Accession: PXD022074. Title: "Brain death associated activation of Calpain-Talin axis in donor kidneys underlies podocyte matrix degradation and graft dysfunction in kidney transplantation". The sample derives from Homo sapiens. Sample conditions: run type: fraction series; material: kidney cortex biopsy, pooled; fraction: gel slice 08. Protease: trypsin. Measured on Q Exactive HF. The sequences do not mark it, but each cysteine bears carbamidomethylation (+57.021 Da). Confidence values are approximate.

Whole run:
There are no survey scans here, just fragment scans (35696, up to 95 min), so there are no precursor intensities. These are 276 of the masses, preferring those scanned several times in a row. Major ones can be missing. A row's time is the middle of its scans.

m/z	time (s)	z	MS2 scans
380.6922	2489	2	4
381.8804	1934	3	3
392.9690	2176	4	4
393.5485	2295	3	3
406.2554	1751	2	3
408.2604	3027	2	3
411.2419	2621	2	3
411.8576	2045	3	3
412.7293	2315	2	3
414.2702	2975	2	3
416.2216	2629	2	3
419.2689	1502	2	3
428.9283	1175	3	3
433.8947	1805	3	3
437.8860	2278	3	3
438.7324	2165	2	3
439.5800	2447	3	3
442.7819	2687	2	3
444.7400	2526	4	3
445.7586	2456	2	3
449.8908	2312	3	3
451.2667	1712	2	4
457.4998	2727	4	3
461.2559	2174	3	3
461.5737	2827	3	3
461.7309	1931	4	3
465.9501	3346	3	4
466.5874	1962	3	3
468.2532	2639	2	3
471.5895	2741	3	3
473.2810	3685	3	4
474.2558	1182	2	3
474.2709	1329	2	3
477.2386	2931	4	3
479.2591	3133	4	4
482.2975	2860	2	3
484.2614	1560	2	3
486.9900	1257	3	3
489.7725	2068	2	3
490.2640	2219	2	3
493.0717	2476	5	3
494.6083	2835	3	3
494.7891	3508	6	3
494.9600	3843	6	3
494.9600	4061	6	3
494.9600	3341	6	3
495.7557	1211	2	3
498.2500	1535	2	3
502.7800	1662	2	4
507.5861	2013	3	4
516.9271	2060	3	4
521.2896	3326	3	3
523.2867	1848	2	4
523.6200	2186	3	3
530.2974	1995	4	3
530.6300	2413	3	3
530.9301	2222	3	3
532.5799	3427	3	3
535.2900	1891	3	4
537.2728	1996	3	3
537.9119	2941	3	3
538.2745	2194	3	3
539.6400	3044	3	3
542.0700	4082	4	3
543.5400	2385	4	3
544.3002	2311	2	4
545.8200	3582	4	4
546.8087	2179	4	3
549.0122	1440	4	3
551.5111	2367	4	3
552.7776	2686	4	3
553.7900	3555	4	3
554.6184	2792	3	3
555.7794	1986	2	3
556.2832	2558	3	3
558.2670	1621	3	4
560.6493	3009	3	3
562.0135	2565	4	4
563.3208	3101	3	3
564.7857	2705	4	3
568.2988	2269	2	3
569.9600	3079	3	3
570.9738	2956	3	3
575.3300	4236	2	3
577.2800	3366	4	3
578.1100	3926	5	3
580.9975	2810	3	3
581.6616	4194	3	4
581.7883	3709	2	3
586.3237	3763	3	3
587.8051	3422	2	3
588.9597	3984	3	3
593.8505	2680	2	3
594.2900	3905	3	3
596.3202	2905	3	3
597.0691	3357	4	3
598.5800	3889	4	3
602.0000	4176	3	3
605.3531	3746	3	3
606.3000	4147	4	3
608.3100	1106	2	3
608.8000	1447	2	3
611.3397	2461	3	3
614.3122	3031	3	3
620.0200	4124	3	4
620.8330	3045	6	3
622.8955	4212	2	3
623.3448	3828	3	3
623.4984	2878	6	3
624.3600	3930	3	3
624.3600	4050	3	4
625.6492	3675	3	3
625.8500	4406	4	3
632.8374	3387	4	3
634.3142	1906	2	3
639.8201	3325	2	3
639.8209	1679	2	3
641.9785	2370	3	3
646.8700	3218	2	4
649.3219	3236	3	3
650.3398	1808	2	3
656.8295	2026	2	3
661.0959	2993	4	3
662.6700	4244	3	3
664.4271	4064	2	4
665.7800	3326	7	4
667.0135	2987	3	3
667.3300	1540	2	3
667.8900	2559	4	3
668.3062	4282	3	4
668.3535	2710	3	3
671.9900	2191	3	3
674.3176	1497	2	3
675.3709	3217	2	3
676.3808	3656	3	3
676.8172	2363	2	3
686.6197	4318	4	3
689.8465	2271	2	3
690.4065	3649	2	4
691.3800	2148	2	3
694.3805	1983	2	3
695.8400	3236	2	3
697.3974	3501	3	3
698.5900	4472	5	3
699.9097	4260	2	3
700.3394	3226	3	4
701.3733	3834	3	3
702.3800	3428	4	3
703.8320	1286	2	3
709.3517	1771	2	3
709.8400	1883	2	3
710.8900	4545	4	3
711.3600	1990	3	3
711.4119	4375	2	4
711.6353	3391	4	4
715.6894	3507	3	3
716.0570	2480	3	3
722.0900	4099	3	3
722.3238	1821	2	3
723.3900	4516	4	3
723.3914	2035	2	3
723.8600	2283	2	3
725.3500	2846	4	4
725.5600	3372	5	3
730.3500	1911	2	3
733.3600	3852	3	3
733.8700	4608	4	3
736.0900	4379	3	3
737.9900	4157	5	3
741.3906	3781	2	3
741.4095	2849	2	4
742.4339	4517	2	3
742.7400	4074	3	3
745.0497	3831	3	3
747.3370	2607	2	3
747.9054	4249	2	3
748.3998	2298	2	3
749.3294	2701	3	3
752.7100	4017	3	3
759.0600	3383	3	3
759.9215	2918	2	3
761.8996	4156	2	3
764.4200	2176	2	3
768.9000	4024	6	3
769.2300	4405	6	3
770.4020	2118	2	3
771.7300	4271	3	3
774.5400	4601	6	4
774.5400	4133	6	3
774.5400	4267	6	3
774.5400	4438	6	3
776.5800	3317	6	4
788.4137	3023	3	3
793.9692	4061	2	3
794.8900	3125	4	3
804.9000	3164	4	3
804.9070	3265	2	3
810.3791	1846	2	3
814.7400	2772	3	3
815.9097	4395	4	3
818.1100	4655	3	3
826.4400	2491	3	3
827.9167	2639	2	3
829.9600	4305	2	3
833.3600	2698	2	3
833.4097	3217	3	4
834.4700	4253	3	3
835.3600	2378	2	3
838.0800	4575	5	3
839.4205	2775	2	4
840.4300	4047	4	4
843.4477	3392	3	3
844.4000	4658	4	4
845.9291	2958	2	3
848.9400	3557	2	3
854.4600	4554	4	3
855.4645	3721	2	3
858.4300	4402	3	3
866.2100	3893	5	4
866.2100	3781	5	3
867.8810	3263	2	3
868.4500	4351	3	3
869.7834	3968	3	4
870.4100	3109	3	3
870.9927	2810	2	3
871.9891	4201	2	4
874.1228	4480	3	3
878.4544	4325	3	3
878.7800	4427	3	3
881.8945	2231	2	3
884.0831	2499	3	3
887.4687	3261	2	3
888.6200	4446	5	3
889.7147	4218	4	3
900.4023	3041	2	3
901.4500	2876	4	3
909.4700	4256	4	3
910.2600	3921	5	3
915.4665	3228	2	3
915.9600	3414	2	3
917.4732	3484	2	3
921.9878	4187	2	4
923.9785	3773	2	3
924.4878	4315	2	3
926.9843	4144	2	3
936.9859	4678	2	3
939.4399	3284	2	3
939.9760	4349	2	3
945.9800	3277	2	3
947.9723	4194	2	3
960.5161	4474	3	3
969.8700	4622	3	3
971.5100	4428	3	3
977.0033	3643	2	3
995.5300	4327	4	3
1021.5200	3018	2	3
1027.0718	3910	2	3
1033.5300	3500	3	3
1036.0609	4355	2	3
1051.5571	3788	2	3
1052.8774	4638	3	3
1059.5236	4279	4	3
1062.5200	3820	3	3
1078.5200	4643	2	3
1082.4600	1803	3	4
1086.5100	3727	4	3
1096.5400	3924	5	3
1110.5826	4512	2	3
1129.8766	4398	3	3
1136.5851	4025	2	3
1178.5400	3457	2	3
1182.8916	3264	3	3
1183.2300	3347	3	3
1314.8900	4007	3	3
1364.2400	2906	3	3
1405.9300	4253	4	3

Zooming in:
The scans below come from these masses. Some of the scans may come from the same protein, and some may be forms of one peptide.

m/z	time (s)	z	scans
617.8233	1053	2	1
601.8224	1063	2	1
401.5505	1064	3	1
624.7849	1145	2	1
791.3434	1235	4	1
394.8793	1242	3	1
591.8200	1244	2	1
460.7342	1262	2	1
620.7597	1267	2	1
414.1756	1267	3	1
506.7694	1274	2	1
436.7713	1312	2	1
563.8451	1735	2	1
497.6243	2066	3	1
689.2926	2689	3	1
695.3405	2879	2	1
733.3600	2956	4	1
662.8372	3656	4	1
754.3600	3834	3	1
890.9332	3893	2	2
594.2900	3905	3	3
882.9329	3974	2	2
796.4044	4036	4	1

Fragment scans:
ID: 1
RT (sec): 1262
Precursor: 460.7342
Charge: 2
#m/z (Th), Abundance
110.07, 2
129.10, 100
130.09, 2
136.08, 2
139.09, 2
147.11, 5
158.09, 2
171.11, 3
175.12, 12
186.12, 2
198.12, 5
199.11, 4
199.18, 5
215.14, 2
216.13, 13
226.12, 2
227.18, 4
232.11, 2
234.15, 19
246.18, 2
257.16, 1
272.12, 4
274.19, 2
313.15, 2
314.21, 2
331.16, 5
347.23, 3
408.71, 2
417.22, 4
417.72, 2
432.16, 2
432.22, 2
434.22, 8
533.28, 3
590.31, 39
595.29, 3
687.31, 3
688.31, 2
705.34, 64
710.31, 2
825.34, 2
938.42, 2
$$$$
Labelled peaks:
158.09,y1-NH3
175.12,y1
198.12,b2-H2O
199.11,b2-NH3
216.13,b2
257.16,y2-NH3
272.12,int(DGV)
274.19,y2
313.15,b3-H2O
331.16,b3
408.71,y7-NH3++
432.16,int(DGVC)
434.22,y3
533.28,y4
590.31,y5
688.31,y6-NH3
705.34,y6
Candidate: SKDGVCVR
Assignment confidence: near certain
Protein: Puromycin-sensitive aminopeptidase (NPEPPS, P55786)

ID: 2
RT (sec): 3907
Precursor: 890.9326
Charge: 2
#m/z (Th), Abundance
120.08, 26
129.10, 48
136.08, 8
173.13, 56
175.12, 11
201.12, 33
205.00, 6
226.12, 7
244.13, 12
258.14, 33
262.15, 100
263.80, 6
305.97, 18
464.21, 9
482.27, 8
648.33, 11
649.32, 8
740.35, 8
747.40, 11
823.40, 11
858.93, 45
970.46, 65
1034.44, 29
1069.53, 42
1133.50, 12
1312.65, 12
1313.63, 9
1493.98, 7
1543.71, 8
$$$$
Labelled peaks:
120.08,imm. F
136.08,imm. Y
173.13,a2
175.12,y1
201.12,b2
244.13,int(DK)
258.14,b3
262.15,y2
464.21,y4
648.33,b6
740.35,y6
747.40,b7
823.40,y7-CH4SO
858.93,precursor-CH4SO++
970.46,y8-CH4SO
1034.44,y8
1069.53,y9-CH4SO
1312.65,y11-CH4SO
Candidate: SLGFDKVFM[+15.9949]YLSDSR
Assignment confidence: near certain
Protein: Uromodulin (UMOD, P07911)

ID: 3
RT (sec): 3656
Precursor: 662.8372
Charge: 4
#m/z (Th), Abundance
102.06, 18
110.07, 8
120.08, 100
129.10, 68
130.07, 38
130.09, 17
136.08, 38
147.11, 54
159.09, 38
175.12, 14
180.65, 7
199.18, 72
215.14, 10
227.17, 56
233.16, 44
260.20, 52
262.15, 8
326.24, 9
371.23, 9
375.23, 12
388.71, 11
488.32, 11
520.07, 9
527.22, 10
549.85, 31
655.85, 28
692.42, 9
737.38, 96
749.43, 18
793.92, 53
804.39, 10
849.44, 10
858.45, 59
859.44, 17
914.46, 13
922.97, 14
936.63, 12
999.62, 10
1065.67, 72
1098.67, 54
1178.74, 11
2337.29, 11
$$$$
Labelled peaks:
102.06,imm. E
120.08,imm. F
136.08,imm. Y
159.09,imm. W
175.12,y1
199.18,int(LI-CO)
227.17,int(LI)
233.16,a2
262.15,y2
375.23,y3
488.32,y4
655.85,y11++
692.42,y6
737.38,y12++
749.43,y7
793.92,y13++
804.39,b6
849.44,y14-H2O++
858.45,y14++
914.46,y15-NH3++
922.97,y15++
Candidate: FIKDNWEELYNRYQGGFLISR
Assignment confidence: near certain
Protein: Puromycin-sensitive aminopeptidase (NPEPPS, P55786)

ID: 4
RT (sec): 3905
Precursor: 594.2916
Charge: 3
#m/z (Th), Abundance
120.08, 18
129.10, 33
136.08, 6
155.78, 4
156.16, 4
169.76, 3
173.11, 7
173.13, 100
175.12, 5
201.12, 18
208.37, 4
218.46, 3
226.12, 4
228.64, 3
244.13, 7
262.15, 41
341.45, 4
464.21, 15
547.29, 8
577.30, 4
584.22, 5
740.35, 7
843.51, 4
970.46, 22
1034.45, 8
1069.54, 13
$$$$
Same neutral mass as scan 2, in a different charge state and at about the same time. Recurring here: that scan's b2, y1, y2, y4, y6 and y8.
Labelled peaks:
120.08,imm. F
136.08,imm. Y
173.13,a2
175.12,y1
201.12,b2
244.13,int(DK)
262.15,y2
464.21,y4
577.30,y5
740.35,y6
970.46,y8-CH4SO
1034.45,y8
1069.54,y9-CH4SO
Candidate: SLGFDKVFM[+15.9949]YLSDSR
Assignment confidence: near certain
Protein: Uromodulin (UMOD, P07911)

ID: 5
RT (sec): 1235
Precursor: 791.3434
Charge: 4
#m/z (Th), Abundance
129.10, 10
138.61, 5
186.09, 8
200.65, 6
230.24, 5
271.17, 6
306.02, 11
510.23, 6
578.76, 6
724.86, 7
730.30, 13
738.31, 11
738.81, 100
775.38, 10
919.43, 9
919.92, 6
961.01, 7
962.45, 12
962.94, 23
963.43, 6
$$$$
Labelled peaks:
129.10,y1-H2O
186.09,b2
724.86,y13++
775.38,y14++
962.45,y18++
962.94,y18++ isotope
Candidate: ANSEHN[+0.9840]GPMDGQSGTETKSDSTKDSSQHTK
Assignment confidence: toss-up
Other contenders: ANSEHNGPMDGQSGTETKSDSTKDSSQHTK selected as M+1, long shot
Deamidation and a 13C precursor both add about 1 Da.
Protein: Heat shock 70 kDa protein 4L (HSPA4L, O95757), if the peptide is right

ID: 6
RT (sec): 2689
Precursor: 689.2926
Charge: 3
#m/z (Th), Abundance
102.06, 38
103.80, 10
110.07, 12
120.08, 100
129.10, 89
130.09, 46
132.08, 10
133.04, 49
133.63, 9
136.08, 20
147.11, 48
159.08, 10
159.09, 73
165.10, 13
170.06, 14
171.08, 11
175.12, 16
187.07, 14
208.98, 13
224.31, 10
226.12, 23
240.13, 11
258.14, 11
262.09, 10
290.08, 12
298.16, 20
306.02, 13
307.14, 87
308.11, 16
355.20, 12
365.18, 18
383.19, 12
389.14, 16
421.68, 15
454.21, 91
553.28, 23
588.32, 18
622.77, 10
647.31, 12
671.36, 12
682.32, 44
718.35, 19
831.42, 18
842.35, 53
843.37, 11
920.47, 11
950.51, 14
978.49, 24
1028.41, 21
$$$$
Labelled peaks:
102.06,imm. E
120.08,imm. F
129.10,y1-H2O
130.09,y1-NH3
133.04,imm. C(cam)
147.11,y1
159.09,imm. W
187.07,int(GE)
262.09,int(EC-CO)
290.08,int(EC)
298.16,b2-NH3
307.14,y2
308.11,int(FC)
421.68,y6++
454.21,y3
553.28,y4
682.32,y5
842.35,y6
1028.41,y8
Candidate: WKTSFEDGSGECEVFCK
Assignment confidence: very likely
Protein: Heat shock 70 kDa protein 4L (HSPA4L, O95757)

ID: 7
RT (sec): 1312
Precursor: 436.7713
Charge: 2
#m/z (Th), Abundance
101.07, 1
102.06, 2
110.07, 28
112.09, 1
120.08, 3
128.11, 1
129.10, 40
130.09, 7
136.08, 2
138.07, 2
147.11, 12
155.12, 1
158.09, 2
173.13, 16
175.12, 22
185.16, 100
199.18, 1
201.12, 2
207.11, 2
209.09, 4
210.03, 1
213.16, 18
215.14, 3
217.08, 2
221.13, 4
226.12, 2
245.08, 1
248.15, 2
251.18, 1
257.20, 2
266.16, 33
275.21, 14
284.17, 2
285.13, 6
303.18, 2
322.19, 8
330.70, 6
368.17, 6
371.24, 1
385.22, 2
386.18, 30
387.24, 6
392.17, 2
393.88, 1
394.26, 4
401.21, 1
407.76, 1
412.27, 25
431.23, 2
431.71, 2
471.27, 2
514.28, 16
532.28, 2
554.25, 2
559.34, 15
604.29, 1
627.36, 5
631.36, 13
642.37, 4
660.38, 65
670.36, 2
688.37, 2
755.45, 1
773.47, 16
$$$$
Labelled peaks:
110.07,imm. H
120.08,imm. F
129.10,y1-H2O
130.09,y1-NH3
147.11,y1
185.16,a2
213.16,b2
215.14,int(IT)
257.20,y2-H2O
266.16,int(HK)
275.21,y2
285.13,int(FH)
330.70,y5++
368.17,int(TFH-H2O)
386.18,int(TFH)
387.24,y6++
394.26,y3-H2O
412.27,y3
514.28,int(TFHK)
559.34,y4
642.37,y5-H2O
660.38,y5
755.45,y6-H2O
773.47,y6
Candidate: VITFHKK
Assignment confidence: near certain
Protein: Heat shock 70 kDa protein 4L (HSPA4L, O95757)

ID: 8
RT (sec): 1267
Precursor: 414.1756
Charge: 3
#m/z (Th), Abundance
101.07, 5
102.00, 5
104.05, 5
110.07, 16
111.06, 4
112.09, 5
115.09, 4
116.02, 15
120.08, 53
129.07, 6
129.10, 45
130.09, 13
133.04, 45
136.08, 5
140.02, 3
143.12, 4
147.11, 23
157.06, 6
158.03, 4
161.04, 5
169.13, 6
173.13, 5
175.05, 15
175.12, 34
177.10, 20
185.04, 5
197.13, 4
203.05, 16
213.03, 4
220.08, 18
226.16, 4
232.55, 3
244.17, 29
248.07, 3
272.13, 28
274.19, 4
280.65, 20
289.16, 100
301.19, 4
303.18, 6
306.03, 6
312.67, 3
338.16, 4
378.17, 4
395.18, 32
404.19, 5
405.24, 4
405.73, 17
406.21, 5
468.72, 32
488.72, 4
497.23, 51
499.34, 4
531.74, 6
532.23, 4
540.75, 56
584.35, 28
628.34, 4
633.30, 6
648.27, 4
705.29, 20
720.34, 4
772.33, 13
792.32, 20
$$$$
Labelled peaks:
112.09,imm. R-NH3
120.08,imm. F
133.04,a1
175.12,y1
220.08,a2
248.07,b2
272.13,y2-NH3
280.65,y4++
289.16,y2
338.16,y5++
395.18,y6++
404.19,y3
468.72,y7++
488.72,y8-NH3++
497.23,y8++
531.74,y9-H2O++
532.23,y9-NH3++
540.75,y9++
772.33,y6-NH3
Candidate: CSGFNDRDNR
Assignment confidence: near certain
Protein: Uromodulin (UMOD, P07911)

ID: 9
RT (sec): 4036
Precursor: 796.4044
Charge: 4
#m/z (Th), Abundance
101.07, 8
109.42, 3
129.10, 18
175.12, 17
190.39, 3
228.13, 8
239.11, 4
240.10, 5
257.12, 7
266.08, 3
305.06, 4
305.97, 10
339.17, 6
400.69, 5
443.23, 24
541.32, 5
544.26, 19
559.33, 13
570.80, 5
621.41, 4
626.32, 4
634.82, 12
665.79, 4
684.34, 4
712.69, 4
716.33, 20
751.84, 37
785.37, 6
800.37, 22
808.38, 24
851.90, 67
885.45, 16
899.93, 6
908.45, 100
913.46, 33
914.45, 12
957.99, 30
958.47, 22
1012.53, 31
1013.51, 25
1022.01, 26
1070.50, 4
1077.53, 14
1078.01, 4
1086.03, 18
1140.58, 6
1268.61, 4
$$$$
Labelled peaks:
101.07,imm. Q
175.12,y1
228.13,int(VQ)
257.12,int(QQ)
400.69,b7++
443.23,y7++
541.32,y4-H2O
544.26,y9++
559.33,y4
570.80,b10++
626.32,b11-NH3++
634.82,b11++
665.79,y11++
716.33,y12++
751.84,y13++
800.37,b7
808.38,y14++
851.90,y15++
885.45,y7
899.93,y16-NH3++
908.45,y16++
913.46,b8
914.45,y24+++
957.99,y17++
1012.53,b9
1013.51,y18-NH3++
1022.01,y18++
1077.53,y19-NH3++
1086.03,y19++
1140.58,b10
Candidate: KPSETQELVQQVLSLATQDSDNPDLRDR
Assignment confidence: near certain
Protein: AP-2 complex subunit beta (AP2B1, P63010)

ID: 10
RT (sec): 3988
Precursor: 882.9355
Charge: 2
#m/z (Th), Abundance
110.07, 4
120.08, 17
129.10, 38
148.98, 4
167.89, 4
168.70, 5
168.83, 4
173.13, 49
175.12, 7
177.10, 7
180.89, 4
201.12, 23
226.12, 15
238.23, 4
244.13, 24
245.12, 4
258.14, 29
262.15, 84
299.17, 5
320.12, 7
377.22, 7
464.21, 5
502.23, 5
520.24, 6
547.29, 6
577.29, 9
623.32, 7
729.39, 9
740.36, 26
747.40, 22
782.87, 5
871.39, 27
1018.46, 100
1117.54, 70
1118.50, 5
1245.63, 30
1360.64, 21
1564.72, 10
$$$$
Relative to scan 2, the neutral mass is about 15.99 Da lighter. Recurring here: that scan's b2, b3, b7, y1, y2, y4 and y6. Shifted by that mass: scan 2's y8 to 1018.46.
Labelled peaks:
120.08,imm. F
173.13,a2
175.12,y1
201.12,b2
244.13,int(DK)
245.12,y2-NH3
258.14,b3
262.15,y2
320.12,int(GFD)
464.21,y4
502.23,b5-H2O
520.24,b5
577.29,y5
623.32,y10++
729.39,b7-H2O
740.36,y6
747.40,b7
782.87,y13++
871.39,y7
1018.46,y8
1117.54,y9
1245.63,y10
1360.64,y11
1564.72,y13
Candidate: SLGFDKVFMYLSDSR
Assignment confidence: near certain
Protein: Uromodulin (UMOD, P07911)

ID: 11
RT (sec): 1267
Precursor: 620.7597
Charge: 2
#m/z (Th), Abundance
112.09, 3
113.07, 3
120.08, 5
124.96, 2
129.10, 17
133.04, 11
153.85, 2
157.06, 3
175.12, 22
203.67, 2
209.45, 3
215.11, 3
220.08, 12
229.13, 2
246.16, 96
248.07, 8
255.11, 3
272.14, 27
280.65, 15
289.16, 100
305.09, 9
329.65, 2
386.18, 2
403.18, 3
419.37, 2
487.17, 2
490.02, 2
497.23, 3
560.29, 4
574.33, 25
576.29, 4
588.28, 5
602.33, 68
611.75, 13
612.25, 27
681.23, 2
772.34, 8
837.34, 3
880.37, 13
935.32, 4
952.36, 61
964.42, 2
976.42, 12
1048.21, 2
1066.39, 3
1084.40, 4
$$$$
The same neutral mass as scan 8, in a different charge state and at about the same time. The peaks in common include that scan's b2, y1, y2 and y8++.
Labelled peaks:
112.09,imm. R-NH3
120.08,imm. F
133.04,a1
175.12,y1
220.08,a2
248.07,b2
272.14,y2-NH3
289.16,y2
305.09,b3
329.65,y5-NH3++
386.18,y3-H2O
497.23,y8++
560.29,y4
611.75,precursor-H2O++
612.25,precursor-NH3++
681.23,b6
772.34,y6-NH3
837.34,b7
935.32,b8-NH3
952.36,b8
976.42,y8-NH3
1066.39,b9
Candidate: CSGFNDRDNR
Assignment confidence: near certain
Protein: Uromodulin (UMOD, P07911)

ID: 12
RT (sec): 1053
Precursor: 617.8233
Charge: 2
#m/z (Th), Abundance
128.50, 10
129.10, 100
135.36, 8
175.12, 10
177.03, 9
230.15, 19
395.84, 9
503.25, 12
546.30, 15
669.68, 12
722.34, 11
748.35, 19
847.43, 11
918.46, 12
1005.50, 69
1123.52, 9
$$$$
Labelled peaks:
175.12,y1
230.15,b2
503.25,y9++
546.30,y4
748.35,y6
847.43,y7
918.46,y8
1005.50,y9
Candidate: TKSAVSDKQDR
Assignment confidence: near certain
Protein: Heat shock 70 kDa protein 4L (HSPA4L, O95757)

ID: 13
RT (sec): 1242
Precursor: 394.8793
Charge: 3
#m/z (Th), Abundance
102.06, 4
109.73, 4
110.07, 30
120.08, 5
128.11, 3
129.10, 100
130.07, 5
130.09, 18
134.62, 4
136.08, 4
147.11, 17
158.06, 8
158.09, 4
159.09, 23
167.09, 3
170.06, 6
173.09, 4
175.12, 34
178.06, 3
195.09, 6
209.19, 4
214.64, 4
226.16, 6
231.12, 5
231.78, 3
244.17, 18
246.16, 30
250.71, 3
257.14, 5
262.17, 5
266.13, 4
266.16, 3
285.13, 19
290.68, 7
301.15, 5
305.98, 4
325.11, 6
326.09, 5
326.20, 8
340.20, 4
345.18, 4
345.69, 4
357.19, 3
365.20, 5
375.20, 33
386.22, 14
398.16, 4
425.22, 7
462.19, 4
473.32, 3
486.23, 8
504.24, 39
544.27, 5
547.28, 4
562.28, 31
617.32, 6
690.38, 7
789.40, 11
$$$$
Labelled peaks:
102.06,imm. E
110.07,imm. H
158.09,y1-NH3
175.12,y1
246.16,y2
266.13,b3
340.20,b7++
357.19,y3-H2O
375.20,y3
486.23,y4-H2O
504.24,y4
617.32,y5
789.40,y7
Candidate: AGHKATLEEAR
Assignment confidence: near certain
Protein: Puromycin-sensitive aminopeptidase (NPEPPS, P55786)

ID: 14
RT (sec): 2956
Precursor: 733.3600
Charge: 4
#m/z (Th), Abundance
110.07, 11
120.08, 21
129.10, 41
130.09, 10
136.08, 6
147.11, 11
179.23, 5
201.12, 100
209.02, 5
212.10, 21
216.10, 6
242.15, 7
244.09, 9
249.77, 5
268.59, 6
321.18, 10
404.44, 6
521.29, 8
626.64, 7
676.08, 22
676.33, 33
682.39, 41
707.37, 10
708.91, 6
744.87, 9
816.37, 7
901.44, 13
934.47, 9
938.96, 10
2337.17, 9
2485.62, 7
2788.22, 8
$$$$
Labelled peaks:
110.07,imm. H
120.08,imm. F
129.10,y1-H2O
130.09,y1-NH3
147.11,y1
201.12,a2
212.10,int(PN)
216.10,int(NE-CO)
242.15,int(LQ)
244.09,int(NE)
321.18,y3
521.29,y5
707.37,y7
744.87,y13++
934.47,y9
938.96,y16++
Candidate: DIPNENELQFQIKECHLNADTVSSK selected as M+1
Assignment confidence: likely
Other contenders: DIPNEN[+0.9840]ELQFQIKECHLNADTVSSK, long shot
Deamidation and a 13C precursor both add about 1 Da.
Protein: AP-2 complex subunit beta (AP2B1, P63010)

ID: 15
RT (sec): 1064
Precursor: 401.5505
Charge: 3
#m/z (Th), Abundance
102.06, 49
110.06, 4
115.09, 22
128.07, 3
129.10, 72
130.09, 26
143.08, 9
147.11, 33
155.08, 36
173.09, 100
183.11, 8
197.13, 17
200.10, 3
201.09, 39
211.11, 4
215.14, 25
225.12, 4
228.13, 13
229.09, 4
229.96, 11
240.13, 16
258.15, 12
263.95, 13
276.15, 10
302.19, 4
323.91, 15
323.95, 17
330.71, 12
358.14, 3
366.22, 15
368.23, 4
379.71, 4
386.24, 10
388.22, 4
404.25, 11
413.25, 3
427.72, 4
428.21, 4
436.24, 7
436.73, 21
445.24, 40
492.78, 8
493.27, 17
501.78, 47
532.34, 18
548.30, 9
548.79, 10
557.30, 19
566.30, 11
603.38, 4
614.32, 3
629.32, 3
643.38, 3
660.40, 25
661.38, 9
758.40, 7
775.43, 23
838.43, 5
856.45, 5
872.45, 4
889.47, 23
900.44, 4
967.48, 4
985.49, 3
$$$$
Labelled peaks:
102.06,imm. E
129.10,y1-H2O
130.09,y1-NH3
147.11,y1
173.09,a2
201.09,b2
228.13,int(LN)
229.09,int(NN)
258.15,y2-H2O
276.15,y2
358.14,int(NNE)
379.71,y6-NH3++
386.24,y3-H2O
388.22,y6++
404.25,y3
428.21,b4
436.24,y7-H2O++
436.73,y7-NH3++
445.24,y7++
492.78,y8-H2O++
493.27,y8-NH3++
501.78,y8++
532.34,y4
557.30,y9-H2O++
566.30,y9++
643.38,y5-H2O
661.38,y5
758.40,y6-NH3
775.43,y6
872.45,y7-NH3
889.47,y7
Candidate: AELNNEKKEK
Assignment confidence: near certain
Protein: AP-2 complex subunit beta (AP2B1, P63010)

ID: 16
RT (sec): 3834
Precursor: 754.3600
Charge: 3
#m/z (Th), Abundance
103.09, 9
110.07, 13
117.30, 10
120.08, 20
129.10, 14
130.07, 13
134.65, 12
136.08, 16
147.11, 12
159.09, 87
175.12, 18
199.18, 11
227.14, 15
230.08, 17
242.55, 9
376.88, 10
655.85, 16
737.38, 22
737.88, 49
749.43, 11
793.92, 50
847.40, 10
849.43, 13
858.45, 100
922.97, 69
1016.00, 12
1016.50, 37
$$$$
Labelled peaks:
120.08,imm. F
136.08,imm. Y
159.09,imm. W
175.12,y1
230.08,b2
655.85,y11++
737.38,y12++
737.88,y12++ isotope
749.43,y7
793.92,y13++
849.43,y14-H2O++
858.45,y14++
922.97,y15++
1016.00,y16++
1016.50,y16++ isotope
Candidate: DNWEELYNRYQGGFLISR selected as M+1
Assignment confidence: very likely
Protein: Puromycin-sensitive aminopeptidase (NPEPPS, P55786)

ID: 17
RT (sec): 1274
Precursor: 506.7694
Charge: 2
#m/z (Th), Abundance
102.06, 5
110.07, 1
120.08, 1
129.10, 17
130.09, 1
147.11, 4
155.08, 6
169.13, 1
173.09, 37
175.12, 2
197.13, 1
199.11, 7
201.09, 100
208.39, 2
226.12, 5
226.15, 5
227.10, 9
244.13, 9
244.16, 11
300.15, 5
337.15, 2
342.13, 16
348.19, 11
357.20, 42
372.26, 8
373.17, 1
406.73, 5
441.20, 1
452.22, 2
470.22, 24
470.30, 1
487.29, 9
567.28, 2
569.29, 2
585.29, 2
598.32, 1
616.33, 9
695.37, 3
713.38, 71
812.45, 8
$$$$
Labelled peaks:
102.06,imm. E
129.10,y1-H2O
130.09,y1-NH3
147.11,y1
169.13,int(VP-CO)
173.09,a2
197.13,int(VP)
199.11,int(PE-CO)
201.09,b2
226.15,y2-H2O
227.10,int(PE)
244.13,int(DK)
244.16,y2
300.15,b3
342.13,int(PED)
348.19,y6-H2O++
357.20,y6++
372.26,y3
373.17,int(EDK)
406.73,y7++
441.20,int(VPED)
470.22,int(PEDK)
487.29,y4
567.28,int(PEDKP)
598.32,y5-H2O
616.33,y5
695.37,y6-H2O
713.38,y6
812.45,y7
Candidate: AEVPEDKPK
Assignment confidence: near certain
Protein: Heat shock 70 kDa protein 4L (HSPA4L, O95757)

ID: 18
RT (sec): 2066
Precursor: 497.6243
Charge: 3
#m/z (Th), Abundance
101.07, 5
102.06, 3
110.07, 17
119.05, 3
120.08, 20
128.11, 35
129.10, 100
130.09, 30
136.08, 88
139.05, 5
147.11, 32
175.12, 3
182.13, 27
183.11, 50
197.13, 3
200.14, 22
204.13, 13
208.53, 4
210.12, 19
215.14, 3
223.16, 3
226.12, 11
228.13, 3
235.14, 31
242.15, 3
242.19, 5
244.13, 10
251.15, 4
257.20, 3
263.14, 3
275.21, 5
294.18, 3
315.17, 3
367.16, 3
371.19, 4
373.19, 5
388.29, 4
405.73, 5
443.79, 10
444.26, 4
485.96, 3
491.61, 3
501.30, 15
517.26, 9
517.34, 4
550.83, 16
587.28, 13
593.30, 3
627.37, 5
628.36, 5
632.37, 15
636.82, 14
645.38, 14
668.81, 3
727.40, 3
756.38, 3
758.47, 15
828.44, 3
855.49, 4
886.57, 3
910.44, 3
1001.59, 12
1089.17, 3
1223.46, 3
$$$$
Labelled peaks:
101.07,a1
102.06,imm. E
129.10,y1-H2O
130.09,y1-NH3
136.08,imm. Y
147.11,y1
200.14,a2
210.12,b2-H2O
228.13,b2
235.14,int(VY-CO)
242.15,int(LQ)
242.19,int(KL)
244.13,int(DK)
257.20,y2-H2O
263.14,int(VY)
275.21,y2
371.19,int(LQE)
373.19,b3-H2O
388.29,y3
443.79,y7++
501.30,y8++
517.34,y4
550.83,y9++
587.28,b5-H2O
627.37,y5-H2O
628.36,y5-NH3
632.37,y10++
645.38,y5
758.47,y6
886.57,y7
1001.59,y8
Candidate: QVYVDKLQELKK
Assignment confidence: near certain
Protein: Heat shock 70 kDa protein 4L (HSPA4L, O95757)

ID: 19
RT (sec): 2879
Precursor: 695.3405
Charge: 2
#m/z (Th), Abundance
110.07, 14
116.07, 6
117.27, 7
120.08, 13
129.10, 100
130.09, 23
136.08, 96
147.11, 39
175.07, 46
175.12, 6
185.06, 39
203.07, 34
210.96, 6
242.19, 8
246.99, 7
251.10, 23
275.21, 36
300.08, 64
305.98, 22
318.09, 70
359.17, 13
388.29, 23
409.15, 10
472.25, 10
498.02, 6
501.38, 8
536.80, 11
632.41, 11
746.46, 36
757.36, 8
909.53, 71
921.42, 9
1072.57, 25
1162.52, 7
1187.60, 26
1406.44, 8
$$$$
Labelled peaks:
129.10,y1-H2O
130.09,y1-NH3
136.08,imm. Y
147.11,y1
175.07,a2
185.06,b2-H2O
203.07,b2
242.19,int(LK)
275.21,y2
300.08,b3-H2O
318.09,b3
359.17,int(NML)
388.29,y3
409.15,int(YNM)
501.38,y4
536.80,y8++
632.41,y5
746.46,y6
909.53,y7
1072.57,y8
1187.60,y9
Candidate: DSDYYNMLLKK
Assignment confidence: near certain
Protein: AP-2 complex subunit beta (AP2B1, P63010)

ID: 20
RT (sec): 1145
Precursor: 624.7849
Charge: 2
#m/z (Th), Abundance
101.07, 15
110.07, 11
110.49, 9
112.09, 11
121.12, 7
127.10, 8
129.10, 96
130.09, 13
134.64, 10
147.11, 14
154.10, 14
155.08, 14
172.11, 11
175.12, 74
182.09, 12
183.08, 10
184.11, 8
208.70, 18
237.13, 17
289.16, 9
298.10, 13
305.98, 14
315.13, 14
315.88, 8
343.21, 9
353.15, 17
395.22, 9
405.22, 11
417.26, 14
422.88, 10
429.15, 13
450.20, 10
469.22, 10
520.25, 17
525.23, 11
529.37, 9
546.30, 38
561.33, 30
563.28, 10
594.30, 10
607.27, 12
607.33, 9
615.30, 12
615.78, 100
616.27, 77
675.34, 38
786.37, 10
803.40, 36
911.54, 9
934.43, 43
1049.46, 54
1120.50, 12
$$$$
Labelled peaks:
101.07,a1
112.09,imm. R-NH3
172.11,a2
175.12,y1
182.09,b2-H2O
183.08,b2-NH3
289.16,y2
298.10,b3-NH3
315.13,b3
417.26,y3
429.15,b4-NH3
525.23,y8++
546.30,y4
615.78,precursor-H2O++
616.27,precursor-NH3++
675.34,y5
786.37,y6-NH3
803.40,y6
934.43,y7
1049.46,y8
1120.50,y9
Candidate: QADMQEEKNR
Assignment confidence: near certain
Protein: Puromycin-sensitive aminopeptidase (NPEPPS, P55786)

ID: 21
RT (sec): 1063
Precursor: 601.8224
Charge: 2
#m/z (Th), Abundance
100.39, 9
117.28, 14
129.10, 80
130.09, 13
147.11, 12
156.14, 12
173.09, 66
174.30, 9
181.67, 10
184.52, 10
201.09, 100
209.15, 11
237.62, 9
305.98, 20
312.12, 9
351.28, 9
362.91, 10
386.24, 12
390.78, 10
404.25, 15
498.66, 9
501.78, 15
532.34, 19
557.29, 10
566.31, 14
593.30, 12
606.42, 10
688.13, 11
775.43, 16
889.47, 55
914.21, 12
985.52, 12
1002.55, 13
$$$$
The same neutral mass as scan 15, at another charge and at about the same time. The peaks in common include scan 15's b2, y1, y3, y4, y6, y7, y8++ and y9++.
Labelled peaks:
129.10,y1-H2O
130.09,y1-NH3
147.11,y1
173.09,a2
201.09,b2
386.24,y3-H2O
404.25,y3
501.78,y8++
532.34,y4
557.29,y9-H2O++
566.31,y9++
593.30,precursor-NH3++
775.43,y6
889.47,y7
985.52,y8-NH3
1002.55,y8
Candidate: AELNNEKKEK
Assignment confidence: near certain
Protein: AP-2 complex subunit beta (AP2B1, P63010)

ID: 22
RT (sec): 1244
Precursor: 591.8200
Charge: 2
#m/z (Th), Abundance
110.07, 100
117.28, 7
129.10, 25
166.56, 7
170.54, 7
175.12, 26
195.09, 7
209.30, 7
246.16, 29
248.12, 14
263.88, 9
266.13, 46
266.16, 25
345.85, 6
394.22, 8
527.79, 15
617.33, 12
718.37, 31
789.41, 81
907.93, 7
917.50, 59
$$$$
The same neutral mass as scan 13, at another charge and at about the same time. Shared peaks include that scan's b3, y1, y2, y5 and y7.
Labelled peaks:
110.07,imm. H
175.12,y1
195.09,int(GH)
246.16,y2
248.12,b3-H2O
266.13,b3
266.16,int(HK)
394.22,b4
527.79,y9++
617.33,y5
718.37,y6
789.41,y7
917.50,y8
Candidate: AGHKATLEEAR
Assignment confidence: very likely
Protein: Puromycin-sensitive aminopeptidase (NPEPPS, P55786)

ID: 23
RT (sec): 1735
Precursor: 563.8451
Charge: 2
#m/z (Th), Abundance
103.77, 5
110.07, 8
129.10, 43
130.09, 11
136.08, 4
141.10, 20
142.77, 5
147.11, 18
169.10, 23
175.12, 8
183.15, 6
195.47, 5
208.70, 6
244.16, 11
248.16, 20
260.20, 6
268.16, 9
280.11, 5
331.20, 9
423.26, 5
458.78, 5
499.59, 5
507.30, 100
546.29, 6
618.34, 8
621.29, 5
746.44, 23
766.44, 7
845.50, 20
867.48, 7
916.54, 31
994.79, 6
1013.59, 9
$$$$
Labelled peaks:
129.10,y1-H2O
130.09,y1-NH3
141.10,int(PA-CO)
147.11,y1
169.10,int(PA)
183.15,a2
248.16,y2
268.16,int(PAV)
423.26,y7++
458.78,y8++
507.30,y9++
618.34,y5
746.44,y6
766.44,b7
845.50,y7
916.54,y8
1013.59,y9
Candidate: IPAVKEQITK
Assignment confidence: near certain
Protein: Heat shock 70 kDa protein 4L (HSPA4L, O95757)

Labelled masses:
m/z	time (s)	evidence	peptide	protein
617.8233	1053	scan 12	TKSAVSDKQDR	HSPA4L
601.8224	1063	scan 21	AELNNEKKEK	AP2B1
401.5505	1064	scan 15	AELNNEKKEK	AP2B1
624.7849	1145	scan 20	QADMQEEKNR	NPEPPS
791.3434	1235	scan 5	ANSEHN[+0.9840]GPMDGQSGTETKSDSTKDSSQHTK (only a guess)	HSPA4L, if the peptide is right
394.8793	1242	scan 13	AGHKATLEEAR	NPEPPS
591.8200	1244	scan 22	AGHKATLEEAR	NPEPPS
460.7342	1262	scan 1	SKDGVCVR	NPEPPS
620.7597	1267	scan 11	CSGFNDRDNR	UMOD
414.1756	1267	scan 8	CSGFNDRDNR	UMOD
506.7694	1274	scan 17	AEVPEDKPK	HSPA4L
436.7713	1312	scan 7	VITFHKK	HSPA4L
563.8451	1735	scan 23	IPAVKEQITK	HSPA4L
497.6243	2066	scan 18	QVYVDKLQELKK	HSPA4L
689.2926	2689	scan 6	WKTSFEDGSGECEVFCK	HSPA4L
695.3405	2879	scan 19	DSDYYNMLLKK	AP2B1
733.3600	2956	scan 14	DIPNENELQFQIKECHLNADTVSSK selected as M+1 (uncertain)	AP2B1
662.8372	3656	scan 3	FIKDNWEELYNRYQGGFLISR	NPEPPS
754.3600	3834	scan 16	DNWEELYNRYQGGFLISR selected as M+1	NPEPPS
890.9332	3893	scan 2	SLGFDKVFM[+15.9949]YLSDSR	UMOD
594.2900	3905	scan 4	SLGFDKVFM[+15.9949]YLSDSR	UMOD
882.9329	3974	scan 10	SLGFDKVFMYLSDSR	UMOD
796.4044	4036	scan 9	KPSETQELVQQVLSLATQDSDNPDLRDR	AP2B1

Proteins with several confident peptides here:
- Scans 1, 3, 13, 16, 20 and 22: 5 peptides of Puromycin-sensitive aminopeptidase (NPEPPS, P55786). These scans cover residues 260-267, 716-726, 769-778 and 830-850 of its 919 residues.
- Scans 2, 4, 8, 10 and 11: 2 peptides of Uromodulin (UMOD, P07911). These scans cover residues 351-375 of its 640 residues.
- Scans 6, 7, 12, 17, 18 and 23: 6 peptides of Heat shock 70 kDa protein 4L (HSPA4L, O95757). These scans cover residues 347-356, 406-422, 431-437, 557-567, 672-683 and 793-801 of its 839 residues. Scan 5 may belong here too.
- Scans 9, 14, 15, 19 and 21: 4 peptides of AP-2 complex subunit beta (AP2B1, P63010). These scans cover residues 20-29, 273-283, 495-522 and 843-867 of its 937 residues.